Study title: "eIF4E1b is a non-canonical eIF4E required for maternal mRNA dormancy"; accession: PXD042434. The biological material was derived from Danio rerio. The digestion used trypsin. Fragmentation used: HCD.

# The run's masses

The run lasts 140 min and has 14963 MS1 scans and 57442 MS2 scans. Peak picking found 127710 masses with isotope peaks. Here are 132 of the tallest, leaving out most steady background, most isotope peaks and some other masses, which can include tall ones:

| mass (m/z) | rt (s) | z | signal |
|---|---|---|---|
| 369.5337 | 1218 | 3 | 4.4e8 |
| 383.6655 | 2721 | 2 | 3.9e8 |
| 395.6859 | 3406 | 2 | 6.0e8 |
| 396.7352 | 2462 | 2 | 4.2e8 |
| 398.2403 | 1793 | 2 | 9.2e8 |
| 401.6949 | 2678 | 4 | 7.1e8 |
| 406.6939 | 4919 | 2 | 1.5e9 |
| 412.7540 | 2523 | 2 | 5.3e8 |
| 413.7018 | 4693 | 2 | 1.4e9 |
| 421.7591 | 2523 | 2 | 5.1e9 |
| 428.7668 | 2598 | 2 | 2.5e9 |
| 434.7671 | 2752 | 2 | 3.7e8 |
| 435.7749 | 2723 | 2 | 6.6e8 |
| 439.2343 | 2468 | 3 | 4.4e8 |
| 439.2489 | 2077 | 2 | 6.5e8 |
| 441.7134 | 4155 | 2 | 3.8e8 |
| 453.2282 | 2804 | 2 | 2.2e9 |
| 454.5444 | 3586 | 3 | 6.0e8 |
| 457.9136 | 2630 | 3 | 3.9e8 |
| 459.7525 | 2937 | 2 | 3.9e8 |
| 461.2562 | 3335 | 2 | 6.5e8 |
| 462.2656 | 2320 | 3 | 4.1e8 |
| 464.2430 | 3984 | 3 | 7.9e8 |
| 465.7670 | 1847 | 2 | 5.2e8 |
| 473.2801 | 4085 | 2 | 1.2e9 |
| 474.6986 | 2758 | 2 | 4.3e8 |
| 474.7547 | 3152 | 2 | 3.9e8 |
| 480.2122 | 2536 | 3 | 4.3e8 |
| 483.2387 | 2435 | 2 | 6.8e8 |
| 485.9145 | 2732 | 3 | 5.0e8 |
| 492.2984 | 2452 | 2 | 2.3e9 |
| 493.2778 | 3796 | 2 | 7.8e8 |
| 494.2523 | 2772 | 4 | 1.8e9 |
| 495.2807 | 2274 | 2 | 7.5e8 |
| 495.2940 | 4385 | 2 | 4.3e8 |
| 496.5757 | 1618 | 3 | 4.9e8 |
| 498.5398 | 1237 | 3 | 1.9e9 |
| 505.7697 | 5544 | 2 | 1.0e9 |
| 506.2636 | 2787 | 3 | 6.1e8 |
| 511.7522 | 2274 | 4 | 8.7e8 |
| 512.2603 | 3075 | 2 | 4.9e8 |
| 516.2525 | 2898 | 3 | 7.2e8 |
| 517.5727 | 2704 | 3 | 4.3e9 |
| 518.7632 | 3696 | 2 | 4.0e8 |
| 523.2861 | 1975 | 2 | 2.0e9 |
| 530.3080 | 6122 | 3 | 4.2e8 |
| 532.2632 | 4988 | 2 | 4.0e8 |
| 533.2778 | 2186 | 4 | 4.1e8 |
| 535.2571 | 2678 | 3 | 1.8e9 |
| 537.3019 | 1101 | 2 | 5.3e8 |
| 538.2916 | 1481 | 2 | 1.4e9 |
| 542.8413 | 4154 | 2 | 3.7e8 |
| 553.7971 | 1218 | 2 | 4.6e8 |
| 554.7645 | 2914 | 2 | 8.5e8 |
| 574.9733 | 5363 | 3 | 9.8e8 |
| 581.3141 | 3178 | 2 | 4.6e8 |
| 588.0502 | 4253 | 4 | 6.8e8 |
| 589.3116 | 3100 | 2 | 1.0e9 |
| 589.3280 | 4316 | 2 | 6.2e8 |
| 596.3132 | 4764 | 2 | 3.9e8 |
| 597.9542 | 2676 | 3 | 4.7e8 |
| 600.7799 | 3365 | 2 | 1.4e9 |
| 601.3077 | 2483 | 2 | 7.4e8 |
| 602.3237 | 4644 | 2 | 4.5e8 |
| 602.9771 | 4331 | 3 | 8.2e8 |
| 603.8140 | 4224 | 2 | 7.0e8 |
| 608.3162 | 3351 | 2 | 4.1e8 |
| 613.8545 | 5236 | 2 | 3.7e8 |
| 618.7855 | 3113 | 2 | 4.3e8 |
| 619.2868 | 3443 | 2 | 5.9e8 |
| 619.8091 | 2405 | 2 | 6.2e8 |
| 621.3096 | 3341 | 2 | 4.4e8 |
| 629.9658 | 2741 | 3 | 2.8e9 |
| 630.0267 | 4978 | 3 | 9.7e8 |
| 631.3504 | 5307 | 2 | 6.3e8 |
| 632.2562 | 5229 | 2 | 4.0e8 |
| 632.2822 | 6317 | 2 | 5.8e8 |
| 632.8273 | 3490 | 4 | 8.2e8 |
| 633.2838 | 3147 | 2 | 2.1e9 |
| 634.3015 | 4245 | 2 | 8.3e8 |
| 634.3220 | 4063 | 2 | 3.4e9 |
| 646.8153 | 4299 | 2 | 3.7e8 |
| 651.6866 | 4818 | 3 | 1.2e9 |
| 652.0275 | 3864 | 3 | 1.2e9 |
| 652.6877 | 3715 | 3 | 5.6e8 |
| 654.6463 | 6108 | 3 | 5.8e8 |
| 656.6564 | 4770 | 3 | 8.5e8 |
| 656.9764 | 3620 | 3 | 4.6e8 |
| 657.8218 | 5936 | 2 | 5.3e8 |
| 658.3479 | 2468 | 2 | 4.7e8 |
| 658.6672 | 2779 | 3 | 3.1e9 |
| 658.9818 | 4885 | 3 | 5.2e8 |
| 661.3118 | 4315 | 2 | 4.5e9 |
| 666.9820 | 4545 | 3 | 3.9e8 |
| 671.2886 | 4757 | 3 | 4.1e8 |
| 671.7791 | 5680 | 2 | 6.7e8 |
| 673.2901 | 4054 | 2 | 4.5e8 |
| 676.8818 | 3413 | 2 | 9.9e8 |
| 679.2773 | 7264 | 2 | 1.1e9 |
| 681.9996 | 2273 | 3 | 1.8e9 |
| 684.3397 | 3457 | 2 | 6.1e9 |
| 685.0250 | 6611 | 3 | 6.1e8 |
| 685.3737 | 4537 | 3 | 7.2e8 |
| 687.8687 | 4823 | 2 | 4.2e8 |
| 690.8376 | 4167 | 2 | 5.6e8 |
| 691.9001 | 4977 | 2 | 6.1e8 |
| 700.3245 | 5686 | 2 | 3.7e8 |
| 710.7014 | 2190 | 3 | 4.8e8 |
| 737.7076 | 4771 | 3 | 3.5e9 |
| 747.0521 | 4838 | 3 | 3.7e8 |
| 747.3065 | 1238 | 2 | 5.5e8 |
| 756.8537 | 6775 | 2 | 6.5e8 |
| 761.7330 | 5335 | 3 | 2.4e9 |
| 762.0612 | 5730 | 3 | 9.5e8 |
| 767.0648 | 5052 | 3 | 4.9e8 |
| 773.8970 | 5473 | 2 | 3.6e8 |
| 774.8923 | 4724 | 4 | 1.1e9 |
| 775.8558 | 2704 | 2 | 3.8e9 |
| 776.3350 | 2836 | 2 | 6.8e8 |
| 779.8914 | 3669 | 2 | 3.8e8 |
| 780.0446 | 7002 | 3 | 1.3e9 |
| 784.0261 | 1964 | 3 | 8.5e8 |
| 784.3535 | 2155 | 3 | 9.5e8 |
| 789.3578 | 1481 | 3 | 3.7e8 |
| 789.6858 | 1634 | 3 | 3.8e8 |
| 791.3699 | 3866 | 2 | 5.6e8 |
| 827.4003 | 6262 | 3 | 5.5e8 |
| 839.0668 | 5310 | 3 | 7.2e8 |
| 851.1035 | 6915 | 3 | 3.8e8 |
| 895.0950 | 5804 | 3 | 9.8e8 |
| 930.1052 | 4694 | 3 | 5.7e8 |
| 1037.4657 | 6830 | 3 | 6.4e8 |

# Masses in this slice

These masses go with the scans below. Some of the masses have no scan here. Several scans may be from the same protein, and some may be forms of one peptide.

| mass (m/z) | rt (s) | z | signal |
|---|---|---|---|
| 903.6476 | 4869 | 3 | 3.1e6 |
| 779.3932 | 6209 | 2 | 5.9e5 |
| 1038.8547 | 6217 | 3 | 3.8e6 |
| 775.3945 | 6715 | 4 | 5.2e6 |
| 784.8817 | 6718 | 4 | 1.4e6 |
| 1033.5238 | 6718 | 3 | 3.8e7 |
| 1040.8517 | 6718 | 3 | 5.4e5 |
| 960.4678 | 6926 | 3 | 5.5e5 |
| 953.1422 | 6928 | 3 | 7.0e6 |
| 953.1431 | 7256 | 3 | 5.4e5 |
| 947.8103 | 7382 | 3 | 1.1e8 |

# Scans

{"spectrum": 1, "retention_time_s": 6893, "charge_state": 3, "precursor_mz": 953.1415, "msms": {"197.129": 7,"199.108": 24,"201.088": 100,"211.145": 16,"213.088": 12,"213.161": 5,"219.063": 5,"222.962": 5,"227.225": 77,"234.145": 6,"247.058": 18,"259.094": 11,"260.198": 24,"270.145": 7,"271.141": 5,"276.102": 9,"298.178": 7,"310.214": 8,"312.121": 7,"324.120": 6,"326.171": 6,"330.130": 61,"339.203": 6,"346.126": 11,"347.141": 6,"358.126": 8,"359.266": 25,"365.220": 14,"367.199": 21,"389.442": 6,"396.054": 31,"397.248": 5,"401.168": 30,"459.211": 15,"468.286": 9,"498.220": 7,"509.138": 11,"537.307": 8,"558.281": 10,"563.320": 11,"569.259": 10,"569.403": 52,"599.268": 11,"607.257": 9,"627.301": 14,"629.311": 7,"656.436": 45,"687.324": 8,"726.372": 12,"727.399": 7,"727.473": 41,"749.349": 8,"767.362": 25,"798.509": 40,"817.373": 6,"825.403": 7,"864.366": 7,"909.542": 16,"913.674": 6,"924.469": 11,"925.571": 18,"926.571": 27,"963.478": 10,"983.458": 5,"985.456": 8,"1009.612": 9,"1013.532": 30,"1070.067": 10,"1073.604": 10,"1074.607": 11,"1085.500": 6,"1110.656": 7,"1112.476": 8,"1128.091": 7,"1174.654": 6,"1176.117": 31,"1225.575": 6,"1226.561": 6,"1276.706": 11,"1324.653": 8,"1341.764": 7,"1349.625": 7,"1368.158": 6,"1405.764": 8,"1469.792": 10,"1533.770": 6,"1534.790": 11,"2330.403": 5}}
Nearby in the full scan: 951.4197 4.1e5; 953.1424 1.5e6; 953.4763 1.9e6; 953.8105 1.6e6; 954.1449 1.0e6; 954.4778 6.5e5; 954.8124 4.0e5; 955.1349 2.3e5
Sequences that fit:
1. AEEAPTPAPVC[+45.9877]LVEETTM[+15.9949]QAASPIVLK	fairly high
Assigned peaks: 201.088 b2; 330.130 b3; 569.403 y5; 656.436 y6; 727.473 y7; 798.509 y8; 401.168 b4; 926.571 y9; 767.362 b8; 359.266 y3; 260.198 y2; 199.108 internal-PT; 367.199 internal-APTP; 211.145 internal-PI; 909.542 y9-NH3; 459.211 internal-PVC[+45.9877]L; 627.301 internal-PAPVC[+45.9877]L; 365.220 internal-PAPV; 259.094 internal-EE; 346.126 internal-PVC[+45.9877]; 1074.607 y10 M+1; 563.320 internal-PTPAPV; 599.268 b6; 558.281 internal-PVC[+45.9877]LV; 1469.792 y14-CH4SO; 1073.604 y10; 963.478 b10; 276.102 internal-M[+15.9949]Q; 1009.612 y10-CH4SO; 749.349 b8-H2O; 537.307 y10(2+); 687.324 internal-PVC[+45.9877]LVE; 310.214 internal-PIV; 1112.476 b11; 298.178 internal-SPI; 1110.656 y11-CH4SO; 498.220 b5; 270.145 internal-APT; 312.121 b3-H2O; 197.129 internal-PV; 347.141 internal-M[+15.9949]QA; 1174.654 y11; 397.248 internal-SPIV; 213.161 internal-LV; 271.141 internal-QAA

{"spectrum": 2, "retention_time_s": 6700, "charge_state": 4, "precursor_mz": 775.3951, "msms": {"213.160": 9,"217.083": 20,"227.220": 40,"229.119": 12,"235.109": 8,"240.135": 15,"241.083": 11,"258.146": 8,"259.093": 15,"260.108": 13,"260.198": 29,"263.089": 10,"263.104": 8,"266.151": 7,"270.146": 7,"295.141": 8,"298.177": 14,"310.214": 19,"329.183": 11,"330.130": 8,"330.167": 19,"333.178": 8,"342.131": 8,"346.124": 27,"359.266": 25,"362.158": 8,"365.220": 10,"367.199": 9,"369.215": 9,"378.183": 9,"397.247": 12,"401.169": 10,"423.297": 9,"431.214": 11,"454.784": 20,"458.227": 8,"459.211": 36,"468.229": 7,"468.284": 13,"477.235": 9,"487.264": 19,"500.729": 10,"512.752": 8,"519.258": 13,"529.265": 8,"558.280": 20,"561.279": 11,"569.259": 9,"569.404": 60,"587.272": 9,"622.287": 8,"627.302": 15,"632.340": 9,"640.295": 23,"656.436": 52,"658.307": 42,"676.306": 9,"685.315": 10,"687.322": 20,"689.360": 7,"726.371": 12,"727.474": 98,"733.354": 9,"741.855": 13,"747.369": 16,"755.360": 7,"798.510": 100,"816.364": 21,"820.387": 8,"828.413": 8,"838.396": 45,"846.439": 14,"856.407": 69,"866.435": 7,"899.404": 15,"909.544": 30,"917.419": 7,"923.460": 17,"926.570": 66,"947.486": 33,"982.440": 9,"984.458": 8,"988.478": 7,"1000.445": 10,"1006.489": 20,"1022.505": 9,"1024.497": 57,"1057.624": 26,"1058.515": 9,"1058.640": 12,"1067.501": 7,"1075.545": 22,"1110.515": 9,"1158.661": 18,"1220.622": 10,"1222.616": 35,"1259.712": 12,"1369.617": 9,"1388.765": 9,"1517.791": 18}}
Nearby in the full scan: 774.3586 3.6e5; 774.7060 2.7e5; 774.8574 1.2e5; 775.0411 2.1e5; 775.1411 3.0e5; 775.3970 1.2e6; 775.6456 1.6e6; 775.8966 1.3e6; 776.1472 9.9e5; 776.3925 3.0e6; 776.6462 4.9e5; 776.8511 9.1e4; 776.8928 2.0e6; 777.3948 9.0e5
Relative to scan 1, this peptide measures about 241.15 Da heavier. The peaks in common include that scan's y2, y3, y5, y6, y7, y8 and y9.
Sequences that fit:
1. EKAEEAPTPAPVC[+45.9877]LVEETTMQAASPIVLK	fairly high
Assigned peaks: 798.510 y8; 727.474 y7; 856.407 b8; 926.570 y9; 569.404 y5; 1024.497 b10; 656.436 y6; 838.396 b8-H2O; 658.307 b6; 459.211 internal-PVC[+45.9877]L; 909.544 y9-NH3; 260.198 y2; 346.124 internal-PVC[+45.9877]; 359.266 y3; 640.295 b6-H2O; 558.280 internal-PVC[+45.9877]LV; 1006.489 b10-H2O; 454.784 y9-H2O(2+); 687.322 internal-PVC[+45.9877]LVE; 310.214 internal-PIV; 1517.791 y14; 1158.661 y11; 240.135 b2-H2O; 627.302 internal-PAPVC[+45.9877]L; 259.093 internal-EE; 298.177 internal-SPI; 260.108 internal-MQ; 741.855 b14(2+); 229.119 internal-VE; 397.247 internal-SPIV; 1259.712 y12; 241.083 internal-EE-H2O; 329.183 b3; 561.279 b11(2+); 1220.622 b12; 365.220 internal-PAPV; 401.169 internal-AEEA; 685.315 b13(2+); 263.089 internal-C[+45.9877]L; 213.160 internal-LV; 1369.617 b13; 423.297 internal-PIVL; 378.183 b7(2+); 367.199 internal-APTP; 587.272 b5; 477.235 b9(2+); 569.259 b5-H2O; 369.215 internal-ASPI; 676.306 b13-H2O(2+); 258.146 b2; 362.158 internal-VC[+45.9877]L; 330.130 internal-AEE; 458.227 b4; 828.413 a8; 512.752 b10(2+); 755.360 b7; 270.146 internal-APT; 468.229 b9-H2O(2+); 266.151 internal-PAP
Likely also present: TDIFQTVDLWEGK, charge 2, m/z 776.39; its peaks: 217.083 b2; 330.167 b3; 333.178 y3; 519.258 y4; 632.340 y5; 747.369 y6; 846.439 y7; 947.486 y8; 1075.545 y9; 1222.616 y10

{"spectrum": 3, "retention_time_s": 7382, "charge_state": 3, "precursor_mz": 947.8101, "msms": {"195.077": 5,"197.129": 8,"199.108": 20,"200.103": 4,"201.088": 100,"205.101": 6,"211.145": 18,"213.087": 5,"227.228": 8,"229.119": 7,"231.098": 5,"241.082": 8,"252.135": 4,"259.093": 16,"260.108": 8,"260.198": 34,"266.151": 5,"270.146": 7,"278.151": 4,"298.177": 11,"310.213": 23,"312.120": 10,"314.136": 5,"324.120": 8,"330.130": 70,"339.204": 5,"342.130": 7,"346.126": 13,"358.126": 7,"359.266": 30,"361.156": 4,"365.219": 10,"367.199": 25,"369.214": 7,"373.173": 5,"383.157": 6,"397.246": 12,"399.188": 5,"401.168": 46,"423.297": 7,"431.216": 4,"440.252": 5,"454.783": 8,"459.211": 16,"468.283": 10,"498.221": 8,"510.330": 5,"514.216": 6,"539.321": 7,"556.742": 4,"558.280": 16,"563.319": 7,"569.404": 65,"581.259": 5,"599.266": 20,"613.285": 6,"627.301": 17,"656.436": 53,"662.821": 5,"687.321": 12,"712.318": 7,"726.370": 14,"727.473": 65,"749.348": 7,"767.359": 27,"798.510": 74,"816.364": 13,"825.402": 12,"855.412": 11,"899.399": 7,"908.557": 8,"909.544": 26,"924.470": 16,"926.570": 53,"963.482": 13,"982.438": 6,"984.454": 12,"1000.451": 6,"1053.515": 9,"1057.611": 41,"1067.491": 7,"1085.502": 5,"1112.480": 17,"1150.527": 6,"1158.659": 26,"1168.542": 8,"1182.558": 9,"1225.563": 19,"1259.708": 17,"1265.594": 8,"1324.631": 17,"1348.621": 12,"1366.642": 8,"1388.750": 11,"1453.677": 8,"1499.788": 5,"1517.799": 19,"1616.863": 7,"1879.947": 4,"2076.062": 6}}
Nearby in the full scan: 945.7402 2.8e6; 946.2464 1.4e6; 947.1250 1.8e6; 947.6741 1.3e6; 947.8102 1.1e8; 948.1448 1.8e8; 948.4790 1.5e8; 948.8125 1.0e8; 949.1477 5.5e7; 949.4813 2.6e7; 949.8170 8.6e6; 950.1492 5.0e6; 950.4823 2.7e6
Against scan 1, this peptide measures about 15.99 Da lighter. Shared peaks include scan 1's b11, y2, y3, y5, y6, y7, y8 and y9. Moved by the same mass: scan 1's y10 to 1057.611, y11 to 1158.659.
Sequences that fit:
1. AEEAPTPAPVC[+45.9877]LVEETTMQAASPIVLK	fairly high
Assigned peaks: 201.088 b2; 798.510 y8; 330.130 b3; 727.473 y7; 569.404 y5; 926.570 y9; 656.436 y6; 401.168 b4; 1057.611 y10; 260.198 y2; 359.266 y3; 767.359 b8; 909.544 y9-NH3; 1158.659 y11; 367.199 internal-APTP; 310.213 internal-PIV; 199.108 internal-PT; 599.266 b6; 1225.563 b12; 1517.799 y14; 211.145 internal-PI; 1324.631 b13; 1112.480 b11; 627.301 internal-PAPVC[+45.9877]L; 1259.708 y12; 459.211 internal-PVC[+45.9877]L; 259.093 internal-EE; 558.280 internal-PVC[+45.9877]LV; 963.482 b10; 346.126 internal-PVC[+45.9877]; 687.321 internal-PVC[+45.9877]LVE; 397.246 internal-SPIV; 298.177 internal-SPI; 1388.750 y13; 365.219 internal-PAPV; 312.120 b3-H2O; 498.221 b5; 1453.677 b14; 454.783 y9-H2O(2+); 260.108 internal-MQ; 241.082 internal-EE-H2O; 197.129 internal-PV; 908.557 y9-H2O; 229.119 internal-VE; 563.319 internal-PTPAPV; 270.146 internal-APT; 369.214 internal-ASPI; 749.348 b8-H2O; 1616.863 y15; 423.297 internal-PIVL; 514.216 internal-PAPVC[+45.9877]; 383.157 b4-H2O; 373.173 a4; 581.259 b6-H2O; 399.188 internal-EAPT; 213.087 internal-ET-H2O; 231.098 internal-ET; 266.151 internal-PAP; 1499.788 y14-H2O; 361.156 internal-TMQ; 252.135 internal-APT-H2O; 200.103 internal-QA

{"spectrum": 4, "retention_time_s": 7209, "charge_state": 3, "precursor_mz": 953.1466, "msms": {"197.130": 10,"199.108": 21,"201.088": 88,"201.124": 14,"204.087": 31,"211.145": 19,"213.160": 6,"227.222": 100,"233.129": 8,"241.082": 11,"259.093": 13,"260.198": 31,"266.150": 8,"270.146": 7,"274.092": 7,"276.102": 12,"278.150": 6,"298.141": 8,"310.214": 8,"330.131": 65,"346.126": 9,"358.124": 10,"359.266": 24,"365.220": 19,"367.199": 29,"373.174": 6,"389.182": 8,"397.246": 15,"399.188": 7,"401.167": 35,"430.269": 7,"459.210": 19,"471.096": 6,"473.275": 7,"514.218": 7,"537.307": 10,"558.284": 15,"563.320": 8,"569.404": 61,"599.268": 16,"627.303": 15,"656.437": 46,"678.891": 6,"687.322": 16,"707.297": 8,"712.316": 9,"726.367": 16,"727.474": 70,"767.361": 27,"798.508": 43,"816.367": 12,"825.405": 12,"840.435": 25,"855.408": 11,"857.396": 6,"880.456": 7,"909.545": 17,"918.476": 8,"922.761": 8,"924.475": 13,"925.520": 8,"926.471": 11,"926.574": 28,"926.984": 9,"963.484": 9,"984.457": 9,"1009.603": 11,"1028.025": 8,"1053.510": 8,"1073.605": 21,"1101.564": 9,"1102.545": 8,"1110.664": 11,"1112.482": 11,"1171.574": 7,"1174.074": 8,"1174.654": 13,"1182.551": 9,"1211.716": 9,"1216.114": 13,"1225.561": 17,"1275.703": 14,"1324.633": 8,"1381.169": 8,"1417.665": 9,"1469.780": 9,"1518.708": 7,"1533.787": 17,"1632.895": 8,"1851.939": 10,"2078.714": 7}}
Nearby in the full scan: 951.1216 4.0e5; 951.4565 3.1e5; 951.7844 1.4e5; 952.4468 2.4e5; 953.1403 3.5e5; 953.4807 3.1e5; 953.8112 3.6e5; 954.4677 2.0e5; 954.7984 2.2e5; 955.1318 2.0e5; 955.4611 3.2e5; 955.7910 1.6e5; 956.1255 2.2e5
The same precursor as scan 1, but 5 min later. The peaks in common include that scan's y5, y6, y7, y8, y9, y10, y10(2+) and y11.
Sequences that fit:
1. AEEAPTPAPVC[+45.9877]LVEETTM[+15.9949]QAASPIVLK	fairly high
Assigned peaks: 201.088 b2; 727.474 y7; 330.131 b3; 569.404 y5; 656.437 y6; 798.508 y8; 401.167 b4; 260.198 y2; 367.199 internal-APTP; 926.574 y9; 767.361 b8; 359.266 y3; 199.108 internal-PT; 1073.605 y10; 459.210 internal-PVC[+45.9877]L; 365.220 internal-PAPV; 211.145 internal-PI; 1225.561 b12; 1533.787 y14; 909.545 y9-NH3; 599.268 b6; 687.322 internal-PVC[+45.9877]LVE; 627.303 internal-PAPVC[+45.9877]L; 397.246 internal-SPIV; 558.284 internal-PVC[+45.9877]LV; 1275.703 y12; 1174.654 y11; 259.093 internal-EE; 276.102 internal-M[+15.9949]Q; 1009.603 y10-CH4SO; 1112.482 b11; 241.082 internal-EE-H2O; 537.307 y10(2+); 197.130 internal-PV; 346.126 internal-PVC[+45.9877]; 963.484 b10; 563.320 internal-PTPAPV; 1324.633 b13; 298.141 internal-EAP; 310.214 internal-PIV; 266.150 internal-PAP; 514.218 internal-PAPVC[+45.9877]; 399.188 internal-EAPT; 270.146 internal-APT; 213.160 internal-LV; 373.174 a4

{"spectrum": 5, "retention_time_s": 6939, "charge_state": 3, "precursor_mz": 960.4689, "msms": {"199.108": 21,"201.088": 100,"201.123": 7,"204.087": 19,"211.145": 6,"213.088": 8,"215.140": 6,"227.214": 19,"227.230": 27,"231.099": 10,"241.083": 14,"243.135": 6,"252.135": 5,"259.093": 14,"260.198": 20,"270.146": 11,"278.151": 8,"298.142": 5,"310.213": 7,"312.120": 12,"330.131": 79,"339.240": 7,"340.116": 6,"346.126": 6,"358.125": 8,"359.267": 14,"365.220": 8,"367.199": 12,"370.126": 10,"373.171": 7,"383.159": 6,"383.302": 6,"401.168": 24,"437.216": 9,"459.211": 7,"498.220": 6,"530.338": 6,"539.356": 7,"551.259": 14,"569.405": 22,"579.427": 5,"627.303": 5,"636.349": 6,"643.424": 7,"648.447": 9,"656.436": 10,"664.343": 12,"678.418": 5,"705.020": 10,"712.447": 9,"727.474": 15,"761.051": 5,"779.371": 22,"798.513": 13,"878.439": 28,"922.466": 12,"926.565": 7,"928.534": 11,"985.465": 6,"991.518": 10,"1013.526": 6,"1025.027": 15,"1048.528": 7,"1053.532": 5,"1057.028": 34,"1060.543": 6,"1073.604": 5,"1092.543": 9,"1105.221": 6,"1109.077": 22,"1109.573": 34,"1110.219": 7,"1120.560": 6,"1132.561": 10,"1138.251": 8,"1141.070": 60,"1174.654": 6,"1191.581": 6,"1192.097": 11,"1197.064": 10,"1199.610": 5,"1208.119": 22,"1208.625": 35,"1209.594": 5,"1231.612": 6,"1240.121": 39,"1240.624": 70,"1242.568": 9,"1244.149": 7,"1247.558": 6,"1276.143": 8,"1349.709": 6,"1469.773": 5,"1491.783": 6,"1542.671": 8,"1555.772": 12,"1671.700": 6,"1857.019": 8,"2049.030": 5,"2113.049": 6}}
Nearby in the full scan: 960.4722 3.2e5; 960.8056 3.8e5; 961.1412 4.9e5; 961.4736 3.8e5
Sequences that fit:
1. AEEAPTPAPVC[+45.9877]LVEETTM[+15.9949]QAASPIVLK + a sodium ion in place of a proton (+21.982 Da) (site open)	low
Assigned peaks: 201.088 b2; 330.131 b3; 1240.624 y23(2+) M+1; 1141.070 y21(2+); 1240.121 y23(2+); 1208.625 y23-CH4SO(2+) M+1; 1109.573 y21-CH4SO(2+) M+1; 1057.028 y19(2+); 401.168 b4; 1109.077 y21-CH4SO(2+); 1208.119 y23-CH4SO(2+); 569.405 y5; 260.198 y2; 1025.027 y19-CH4SO(2+); 727.474 y7; 359.267 y3; 798.513 y8; 367.199 internal-APTP; 312.120 b3-H2O; 1555.772 y14; 270.146 internal-APT; 656.436 y6; 1132.561 y21-NH3(2+); 1092.543 y20(2+); 365.220 internal-PAPV; 373.171 a4; 926.565 y9; 459.211 internal-PVC[+45.9877]L; 310.213 internal-PIV; 346.126 internal-PVC[+45.9877]; 498.220 b5; 1060.543 y20-CH4SO(2+); 1231.612 y23-NH3(2+); 2113.049 y19; 383.159 b4-H2O; 1174.654 y11; 252.135 internal-APT-H2O; 627.303 internal-PAPVC[+45.9877]L; 298.142 internal-EAP; 1073.604 y10

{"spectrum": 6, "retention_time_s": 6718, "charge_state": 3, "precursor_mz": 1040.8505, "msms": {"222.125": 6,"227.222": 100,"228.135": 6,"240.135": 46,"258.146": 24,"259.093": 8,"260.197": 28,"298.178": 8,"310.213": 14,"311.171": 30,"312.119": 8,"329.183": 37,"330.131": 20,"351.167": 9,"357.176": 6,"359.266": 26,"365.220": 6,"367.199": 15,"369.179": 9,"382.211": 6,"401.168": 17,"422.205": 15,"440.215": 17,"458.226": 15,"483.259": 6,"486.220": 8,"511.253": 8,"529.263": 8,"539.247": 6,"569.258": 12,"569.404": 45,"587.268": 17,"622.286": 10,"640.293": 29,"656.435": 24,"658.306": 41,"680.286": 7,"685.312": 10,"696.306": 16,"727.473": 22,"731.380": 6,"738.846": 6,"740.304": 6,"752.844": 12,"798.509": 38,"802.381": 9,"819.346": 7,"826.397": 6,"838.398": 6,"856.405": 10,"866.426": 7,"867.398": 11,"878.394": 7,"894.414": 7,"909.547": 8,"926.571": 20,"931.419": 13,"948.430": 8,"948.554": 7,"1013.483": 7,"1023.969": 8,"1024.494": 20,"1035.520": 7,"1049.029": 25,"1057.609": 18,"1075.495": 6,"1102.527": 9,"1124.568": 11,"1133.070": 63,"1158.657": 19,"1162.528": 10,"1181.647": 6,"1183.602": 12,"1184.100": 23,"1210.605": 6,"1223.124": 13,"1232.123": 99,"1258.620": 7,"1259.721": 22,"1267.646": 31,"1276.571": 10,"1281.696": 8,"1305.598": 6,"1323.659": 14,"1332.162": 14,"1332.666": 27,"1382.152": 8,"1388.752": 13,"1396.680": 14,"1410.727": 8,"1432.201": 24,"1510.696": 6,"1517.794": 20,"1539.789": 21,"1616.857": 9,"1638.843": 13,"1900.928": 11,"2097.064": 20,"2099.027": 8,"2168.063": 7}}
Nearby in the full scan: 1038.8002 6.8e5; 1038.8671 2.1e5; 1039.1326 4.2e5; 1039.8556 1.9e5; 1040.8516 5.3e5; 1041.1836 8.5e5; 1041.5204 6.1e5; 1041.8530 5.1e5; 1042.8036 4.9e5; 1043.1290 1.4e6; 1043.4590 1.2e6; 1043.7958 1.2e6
Sequences that fit: no reliable match

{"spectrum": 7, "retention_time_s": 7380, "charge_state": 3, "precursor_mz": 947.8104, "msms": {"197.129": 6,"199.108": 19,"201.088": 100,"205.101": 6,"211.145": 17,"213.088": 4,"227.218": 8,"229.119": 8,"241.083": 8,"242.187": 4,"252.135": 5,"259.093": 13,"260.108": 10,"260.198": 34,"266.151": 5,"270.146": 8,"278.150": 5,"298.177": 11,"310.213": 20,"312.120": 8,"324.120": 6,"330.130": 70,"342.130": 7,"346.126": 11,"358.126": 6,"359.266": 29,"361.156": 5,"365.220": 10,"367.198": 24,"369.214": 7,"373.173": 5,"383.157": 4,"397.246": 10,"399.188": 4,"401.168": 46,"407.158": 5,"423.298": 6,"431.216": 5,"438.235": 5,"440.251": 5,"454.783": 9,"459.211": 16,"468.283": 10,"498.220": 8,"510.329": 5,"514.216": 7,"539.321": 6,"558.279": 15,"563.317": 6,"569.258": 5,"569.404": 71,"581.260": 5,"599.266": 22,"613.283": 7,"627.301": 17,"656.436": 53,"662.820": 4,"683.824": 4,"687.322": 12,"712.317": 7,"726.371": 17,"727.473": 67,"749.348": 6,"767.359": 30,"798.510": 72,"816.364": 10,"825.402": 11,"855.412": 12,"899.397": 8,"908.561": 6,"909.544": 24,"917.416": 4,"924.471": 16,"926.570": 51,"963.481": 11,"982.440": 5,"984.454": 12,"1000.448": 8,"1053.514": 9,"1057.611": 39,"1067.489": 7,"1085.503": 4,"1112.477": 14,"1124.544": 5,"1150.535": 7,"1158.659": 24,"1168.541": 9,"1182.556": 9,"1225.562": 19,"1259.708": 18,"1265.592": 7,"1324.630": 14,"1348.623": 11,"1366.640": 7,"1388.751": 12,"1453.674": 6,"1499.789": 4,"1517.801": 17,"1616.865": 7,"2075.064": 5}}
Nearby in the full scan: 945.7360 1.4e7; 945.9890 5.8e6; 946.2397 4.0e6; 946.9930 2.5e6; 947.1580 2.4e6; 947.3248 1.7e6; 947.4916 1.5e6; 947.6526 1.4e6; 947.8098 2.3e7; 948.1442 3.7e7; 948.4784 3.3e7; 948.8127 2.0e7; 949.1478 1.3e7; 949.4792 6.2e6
Same precursor as scan 3 and at about the same time. Recurring here: scan 3's y8, y9, y10, y11, y12, y13, y14 and y15.
Sequences that fit:
1. AEEAPTPAPVC[+45.9877]LVEETTMQAASPIVLK	fairly high
Assigned peaks: 201.088 b2; 798.510 y8; 569.404 y5; 330.130 b3; 727.473 y7; 656.436 y6; 926.570 y9; 401.168 b4; 1057.611 y10; 260.198 y2; 767.359 b8; 359.266 y3; 909.544 y9-NH3; 367.198 internal-APTP; 1158.659 y11; 599.266 b6; 310.213 internal-PIV; 1225.562 b12; 199.108 internal-PT; 1259.708 y12; 1517.801 y14; 627.301 internal-PAPVC[+45.9877]L; 211.145 internal-PI; 459.211 internal-PVC[+45.9877]L; 558.279 internal-PVC[+45.9877]LV; 1112.477 b11; 1324.630 b13; 259.093 internal-EE; 687.322 internal-PVC[+45.9877]LVE; 1388.751 y13; 963.481 b10; 298.177 internal-SPI; 346.126 internal-PVC[+45.9877]; 365.220 internal-PAPV; 260.108 internal-MQ; 397.246 internal-SPIV; 454.783 y9-H2O(2+); 270.146 internal-APT; 312.120 b3-H2O; 229.119 internal-VE; 241.083 internal-EE-H2O; 498.220 b5; 369.214 internal-ASPI; 1616.865 y15; 514.216 internal-PAPVC[+45.9877]; 197.129 internal-PV; 423.298 internal-PIVL; 1453.674 b14; 749.348 b8-H2O; 563.317 internal-PTPAPV; 908.561 y9-H2O; 581.260 b6-H2O; 373.173 a4; 266.151 internal-PAP; 2075.064 y19; 361.156 internal-TMQ; 252.135 internal-APT-H2O; 1499.789 y14-H2O; 383.157 b4-H2O; 242.187 y2-H2O; 399.188 internal-EAPT

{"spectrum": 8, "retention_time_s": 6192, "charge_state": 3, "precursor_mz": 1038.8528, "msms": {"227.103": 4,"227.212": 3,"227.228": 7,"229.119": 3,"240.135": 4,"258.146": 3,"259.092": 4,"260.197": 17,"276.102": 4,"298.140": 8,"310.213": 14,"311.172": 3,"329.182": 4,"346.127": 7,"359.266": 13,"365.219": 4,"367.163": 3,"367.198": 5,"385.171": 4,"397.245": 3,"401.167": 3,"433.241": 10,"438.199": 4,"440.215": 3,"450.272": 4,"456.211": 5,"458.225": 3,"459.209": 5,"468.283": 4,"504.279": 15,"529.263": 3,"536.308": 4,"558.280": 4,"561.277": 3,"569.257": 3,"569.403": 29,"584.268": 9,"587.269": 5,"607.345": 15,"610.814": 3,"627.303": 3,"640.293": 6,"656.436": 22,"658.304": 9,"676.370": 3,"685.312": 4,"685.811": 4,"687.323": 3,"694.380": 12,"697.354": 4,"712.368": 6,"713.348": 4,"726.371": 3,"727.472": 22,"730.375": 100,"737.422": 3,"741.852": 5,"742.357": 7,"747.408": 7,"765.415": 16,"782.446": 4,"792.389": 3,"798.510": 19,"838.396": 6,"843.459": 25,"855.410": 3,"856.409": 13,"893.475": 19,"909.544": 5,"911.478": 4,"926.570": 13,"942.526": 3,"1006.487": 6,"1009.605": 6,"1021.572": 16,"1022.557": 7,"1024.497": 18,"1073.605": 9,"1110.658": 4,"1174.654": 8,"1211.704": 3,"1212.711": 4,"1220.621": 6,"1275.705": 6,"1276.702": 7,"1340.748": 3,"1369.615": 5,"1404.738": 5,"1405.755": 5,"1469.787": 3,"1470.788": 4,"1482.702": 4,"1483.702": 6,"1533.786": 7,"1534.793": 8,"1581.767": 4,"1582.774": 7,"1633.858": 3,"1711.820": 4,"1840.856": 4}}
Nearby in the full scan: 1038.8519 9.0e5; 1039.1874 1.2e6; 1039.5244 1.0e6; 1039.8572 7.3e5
Relative to scan 2, this peptide measures about 15.99 Da heavier. The peaks in common include that scan's b14(2+), y2, y3, y5, y6, y7, y8 and y9. Shifted by that mass: scan 2's y11 to 1174.654, y12 to 1275.705, y14 to 1533.786.
Sequences that fit:
1. EKAEEAPTPAPVC[+45.9877]LVEETTM[+15.9949]QAASPIVLK	fairly high
Assigned peaks: 569.403 y5; 656.436 y6; 727.472 y7; 798.510 y8; 1024.497 b10; 260.197 y2; 310.213 internal-PIV; 359.266 y3; 926.570 y9; 856.409 b8; 1073.605 y10; 658.304 b6; 1174.654 y11; 1534.793 y14 M+1; 298.140 internal-EAP; 742.357 b14(2+) M+1; 346.127 internal-PVC[+45.9877]; 1276.702 y12 M+1; 1582.774 b15 M+1; 1533.786 y14; 1275.705 y12; 1006.487 b10-H2O; 1483.702 b14 M+1; 1220.621 b12; 640.293 b6-H2O; 1009.605 y10-CH4SO; 838.396 b8-H2O; 741.852 b14(2+); 909.544 y9-NH3; 459.209 internal-PVC[+45.9877]L; 367.198 internal-APTP; 1369.615 b13; 1404.738 y13; 587.269 b5; 685.811 b13(2+) M+1; 365.219 internal-PAPV; 1482.702 b14; 1470.788 y14-CH4SO M+1; 1110.658 y11-CH4SO; 240.135 b2-H2O; 1581.767 b15; 558.280 internal-PVC[+45.9877]LV; 685.312 b13(2+); 329.182 b3; 1212.711 y12-CH4SO M+1; 627.303 internal-PAPVC[+45.9877]L; 397.245 internal-SPIV; 401.167 internal-AEEA; 1340.748 y13-CH4SO; 687.323 internal-PVC[+45.9877]LVE; 561.277 b11(2+); 569.257 b5-H2O; 458.225 b4; 440.215 b4-H2O; 311.172 b3-H2O; 610.814 b12(2+); 1211.704 y12-CH4SO; 258.146 b2; 1469.787 y14-CH4SO

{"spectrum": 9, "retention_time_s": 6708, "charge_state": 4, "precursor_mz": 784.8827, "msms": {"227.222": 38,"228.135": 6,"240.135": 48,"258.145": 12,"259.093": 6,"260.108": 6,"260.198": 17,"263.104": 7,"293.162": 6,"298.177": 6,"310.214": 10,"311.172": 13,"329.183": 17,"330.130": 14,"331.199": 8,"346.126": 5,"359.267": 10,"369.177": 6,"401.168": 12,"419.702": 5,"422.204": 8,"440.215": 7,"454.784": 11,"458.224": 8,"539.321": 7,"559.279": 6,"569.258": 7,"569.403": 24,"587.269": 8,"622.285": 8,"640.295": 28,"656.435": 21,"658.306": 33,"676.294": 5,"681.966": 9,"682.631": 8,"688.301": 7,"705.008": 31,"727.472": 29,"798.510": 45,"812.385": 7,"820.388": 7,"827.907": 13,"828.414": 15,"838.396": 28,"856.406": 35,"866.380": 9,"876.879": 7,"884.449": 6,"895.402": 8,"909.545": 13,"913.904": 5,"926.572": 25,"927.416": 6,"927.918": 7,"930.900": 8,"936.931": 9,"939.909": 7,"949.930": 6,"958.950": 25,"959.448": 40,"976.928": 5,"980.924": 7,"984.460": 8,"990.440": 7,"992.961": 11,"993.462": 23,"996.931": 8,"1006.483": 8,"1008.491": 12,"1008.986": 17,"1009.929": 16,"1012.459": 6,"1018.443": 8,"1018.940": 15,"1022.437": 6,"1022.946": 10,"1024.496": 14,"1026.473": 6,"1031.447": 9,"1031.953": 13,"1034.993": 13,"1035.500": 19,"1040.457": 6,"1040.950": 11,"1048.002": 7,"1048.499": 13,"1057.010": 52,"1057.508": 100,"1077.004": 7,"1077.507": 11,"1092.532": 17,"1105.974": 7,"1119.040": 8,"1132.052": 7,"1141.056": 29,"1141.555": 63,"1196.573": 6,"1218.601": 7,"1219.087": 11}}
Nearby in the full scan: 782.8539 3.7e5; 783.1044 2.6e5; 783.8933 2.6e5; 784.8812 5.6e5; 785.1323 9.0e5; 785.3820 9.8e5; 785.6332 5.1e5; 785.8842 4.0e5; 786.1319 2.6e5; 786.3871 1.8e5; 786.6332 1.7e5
Sequences that fit:
1. EKAEEAPTPAPVC[+45.9877]LVEETTMQAASPIVLK with a potassium ion in place of a proton (+37.956 Da); the site is not settled	low
Assigned peaks: 1057.508 y19(2+) M+1; 1141.555 y21(2+) M+1; 1057.010 y19(2+); 240.135 b2-H2O; 798.510 y8; 959.448 y17(2+) M+1; 856.406 b8; 658.306 b6; 727.472 y7; 1141.056 y21(2+); 838.396 b8-H2O; 640.295 b6-H2O; 958.950 y17(2+); 926.572 y9; 569.403 y5; 656.435 y6; 1008.986 y18(2+) M+1; 329.183 b3; 260.198 y2; 1092.532 y20(2+); 828.414 a8; 330.130 internal-AEE; 1024.496 b10; 827.907 y15(2+); 909.545 y9-NH3; 311.172 b3-H2O; 1048.499 y19-NH3(2+); 1031.953 b19-H2O(2+) M+1; 1008.491 y18(2+); 258.145 b2; 401.168 internal-AEEA; 1040.950 b19(2+) M+1; 454.784 y9-H2O(2+); 359.267 y3; 310.214 internal-PIV; 1031.447 b19-H2O(2+); 1006.483 b10-H2O; 458.224 b4; 930.900 b17-NH3(2+); 587.269 b5; 1132.052 y21-H2O(2+); 1048.002 y19-H2O(2+); 1105.974 b20(2+); 980.924 b18-H2O(2+); 569.258 b5-H2O; 440.215 b4-H2O; 260.108 internal-MQ; 369.177 b7-H2O(2+); 298.177 internal-SPI; 884.449 y16(2+); 1040.457 b19(2+); 259.093 internal-EE; 346.126 internal-PVC[+45.9877]; 419.702 b8-H2O(2+)

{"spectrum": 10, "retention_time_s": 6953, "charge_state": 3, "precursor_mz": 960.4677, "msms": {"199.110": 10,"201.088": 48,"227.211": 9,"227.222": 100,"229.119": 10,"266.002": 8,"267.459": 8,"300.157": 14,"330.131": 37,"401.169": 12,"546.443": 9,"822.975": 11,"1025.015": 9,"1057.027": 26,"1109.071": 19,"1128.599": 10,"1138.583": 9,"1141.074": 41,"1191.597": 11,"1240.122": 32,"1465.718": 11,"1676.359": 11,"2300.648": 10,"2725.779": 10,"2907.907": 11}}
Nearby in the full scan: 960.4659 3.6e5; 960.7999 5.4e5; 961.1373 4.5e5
Sequences that fit:
1. AEEAPTPAPVC[+45.9877]LVEETTM[+15.9949]QAASPIVLK and a sodium ion in place of a proton (+21.982 Da), position not fixed by the fragments	low
Assigned peaks: 201.088 b2; 1141.074 y21(2+); 330.131 b3; 1240.122 y23(2+); 1057.027 y19(2+); 1109.071 y21-CH4SO(2+); 401.169 b4; 1191.597 y22(2+); 199.110 internal-PT

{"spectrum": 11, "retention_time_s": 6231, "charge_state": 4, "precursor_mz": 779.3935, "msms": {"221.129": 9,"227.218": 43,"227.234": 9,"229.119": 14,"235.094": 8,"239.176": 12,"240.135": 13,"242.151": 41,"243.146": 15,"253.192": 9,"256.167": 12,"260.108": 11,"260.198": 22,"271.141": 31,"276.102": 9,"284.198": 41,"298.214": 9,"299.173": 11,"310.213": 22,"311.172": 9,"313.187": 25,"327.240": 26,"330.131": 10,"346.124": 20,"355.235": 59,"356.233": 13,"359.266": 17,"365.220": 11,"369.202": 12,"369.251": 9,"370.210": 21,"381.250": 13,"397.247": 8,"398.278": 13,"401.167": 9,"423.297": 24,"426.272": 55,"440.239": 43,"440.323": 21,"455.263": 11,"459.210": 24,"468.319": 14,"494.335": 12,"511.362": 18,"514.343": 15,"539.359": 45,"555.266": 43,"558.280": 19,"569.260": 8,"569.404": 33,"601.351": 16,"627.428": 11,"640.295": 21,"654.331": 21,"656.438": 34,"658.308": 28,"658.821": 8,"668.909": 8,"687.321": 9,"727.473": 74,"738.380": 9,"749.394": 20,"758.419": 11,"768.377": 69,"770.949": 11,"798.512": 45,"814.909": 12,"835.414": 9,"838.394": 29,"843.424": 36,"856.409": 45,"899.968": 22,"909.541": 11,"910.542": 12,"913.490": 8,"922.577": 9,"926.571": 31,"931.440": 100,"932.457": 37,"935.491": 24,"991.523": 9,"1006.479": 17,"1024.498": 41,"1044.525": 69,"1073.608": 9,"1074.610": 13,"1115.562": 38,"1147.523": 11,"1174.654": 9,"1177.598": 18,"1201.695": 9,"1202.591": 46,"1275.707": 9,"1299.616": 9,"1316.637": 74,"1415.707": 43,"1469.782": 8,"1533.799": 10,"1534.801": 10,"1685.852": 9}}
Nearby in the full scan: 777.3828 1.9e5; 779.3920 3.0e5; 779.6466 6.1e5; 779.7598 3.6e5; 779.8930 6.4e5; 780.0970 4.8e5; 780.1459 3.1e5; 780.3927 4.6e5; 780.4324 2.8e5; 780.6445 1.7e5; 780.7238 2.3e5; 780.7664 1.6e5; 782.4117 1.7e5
The same neutral mass as scan 8, in a different charge state. Recurring here: that scan's y6, y7, y8, y9, y10, y11, y12 and y14.
Sequences that fit:
1. EKAEEAPTPAPVC[+45.9877]LVEETTM[+15.9949]QAASPIVLK	fairly high
Assigned peaks: 727.473 y7; 355.235 y7-H2O(2+); 798.512 y8; 856.409 b8; 1024.498 b10; 656.438 y6; 569.404 y5; 926.571 y9; 271.141 internal-QAA; 838.394 b8-H2O; 658.308 b6; 423.297 internal-PIVL; 459.210 internal-PVC[+45.9877]L; 310.213 internal-PIV; 260.198 y2; 640.295 b6-H2O; 346.124 internal-PVC[+45.9877]; 558.280 internal-PVC[+45.9877]LV; 359.266 y3; 240.135 b2-H2O; 910.542 y9-NH3 M+1; 365.220 internal-PAPV; 909.541 y9-NH3; 1534.801 y14 M+1; 1533.799 y14; 330.131 internal-AEE; 1073.608 y10; 687.321 internal-PVC[+45.9877]LVE; 1174.654 y11; 1275.707 y12; 311.172 b3-H2O; 401.167 internal-AEEA; 397.247 internal-SPIV; 569.260 b5-H2O

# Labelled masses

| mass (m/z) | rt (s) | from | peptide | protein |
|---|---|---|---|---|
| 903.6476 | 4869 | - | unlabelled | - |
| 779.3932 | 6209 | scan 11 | EKAEEAPTPAPVC[+45.9877]LVEETTM[+15.9949]QAASPIVLK | eif4g1a |
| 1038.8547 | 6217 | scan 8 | EKAEEAPTPAPVC[+45.9877]LVEETTM[+15.9949]QAASPIVLK | eif4g1a |
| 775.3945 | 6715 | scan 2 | EKAEEAPTPAPVC[+45.9877]LVEETTMQAASPIVLK | eif4g1a |
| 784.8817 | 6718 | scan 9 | EKAEEAPTPAPVC[+45.9877]LVEETTMQAASPIVLK with a potassium ion in place of a proton (+37.956 Da); the site is not settled (only a guess) | eif4g1a, if the peptide is right |
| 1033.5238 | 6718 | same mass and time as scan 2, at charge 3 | EKAEEAPTPAPVC[+45.9877]LVEETTMQAASPIVLK | eif4g1a |
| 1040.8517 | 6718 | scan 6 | unlabelled | - |
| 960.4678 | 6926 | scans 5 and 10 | AEEAPTPAPVC[+45.9877]LVEETTM[+15.9949]QAASPIVLK, carrying a sodium ion in place of a proton (+21.982 Da) at an undetermined site (only a guess) | eif4g1a, if the peptide is right |
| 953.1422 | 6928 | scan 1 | AEEAPTPAPVC[+45.9877]LVEETTM[+15.9949]QAASPIVLK | eif4g1a |
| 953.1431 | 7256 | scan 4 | AEEAPTPAPVC[+45.9877]LVEETTM[+15.9949]QAASPIVLK | eif4g1a |
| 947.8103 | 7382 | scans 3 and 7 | AEEAPTPAPVC[+45.9877]LVEETTMQAASPIVLK | eif4g1a |

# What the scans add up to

- Scans 1, 2, 3, 4, 7, 8 and 11: 2 peptides of Eukaryotic translation initiation factor 4 gamma 1a isoform X1 (eif4g1a, A0A8M3B020). These scans cover residues 525-553 of its 1640 residues. Scans 5, 9 and 10 may belong here too.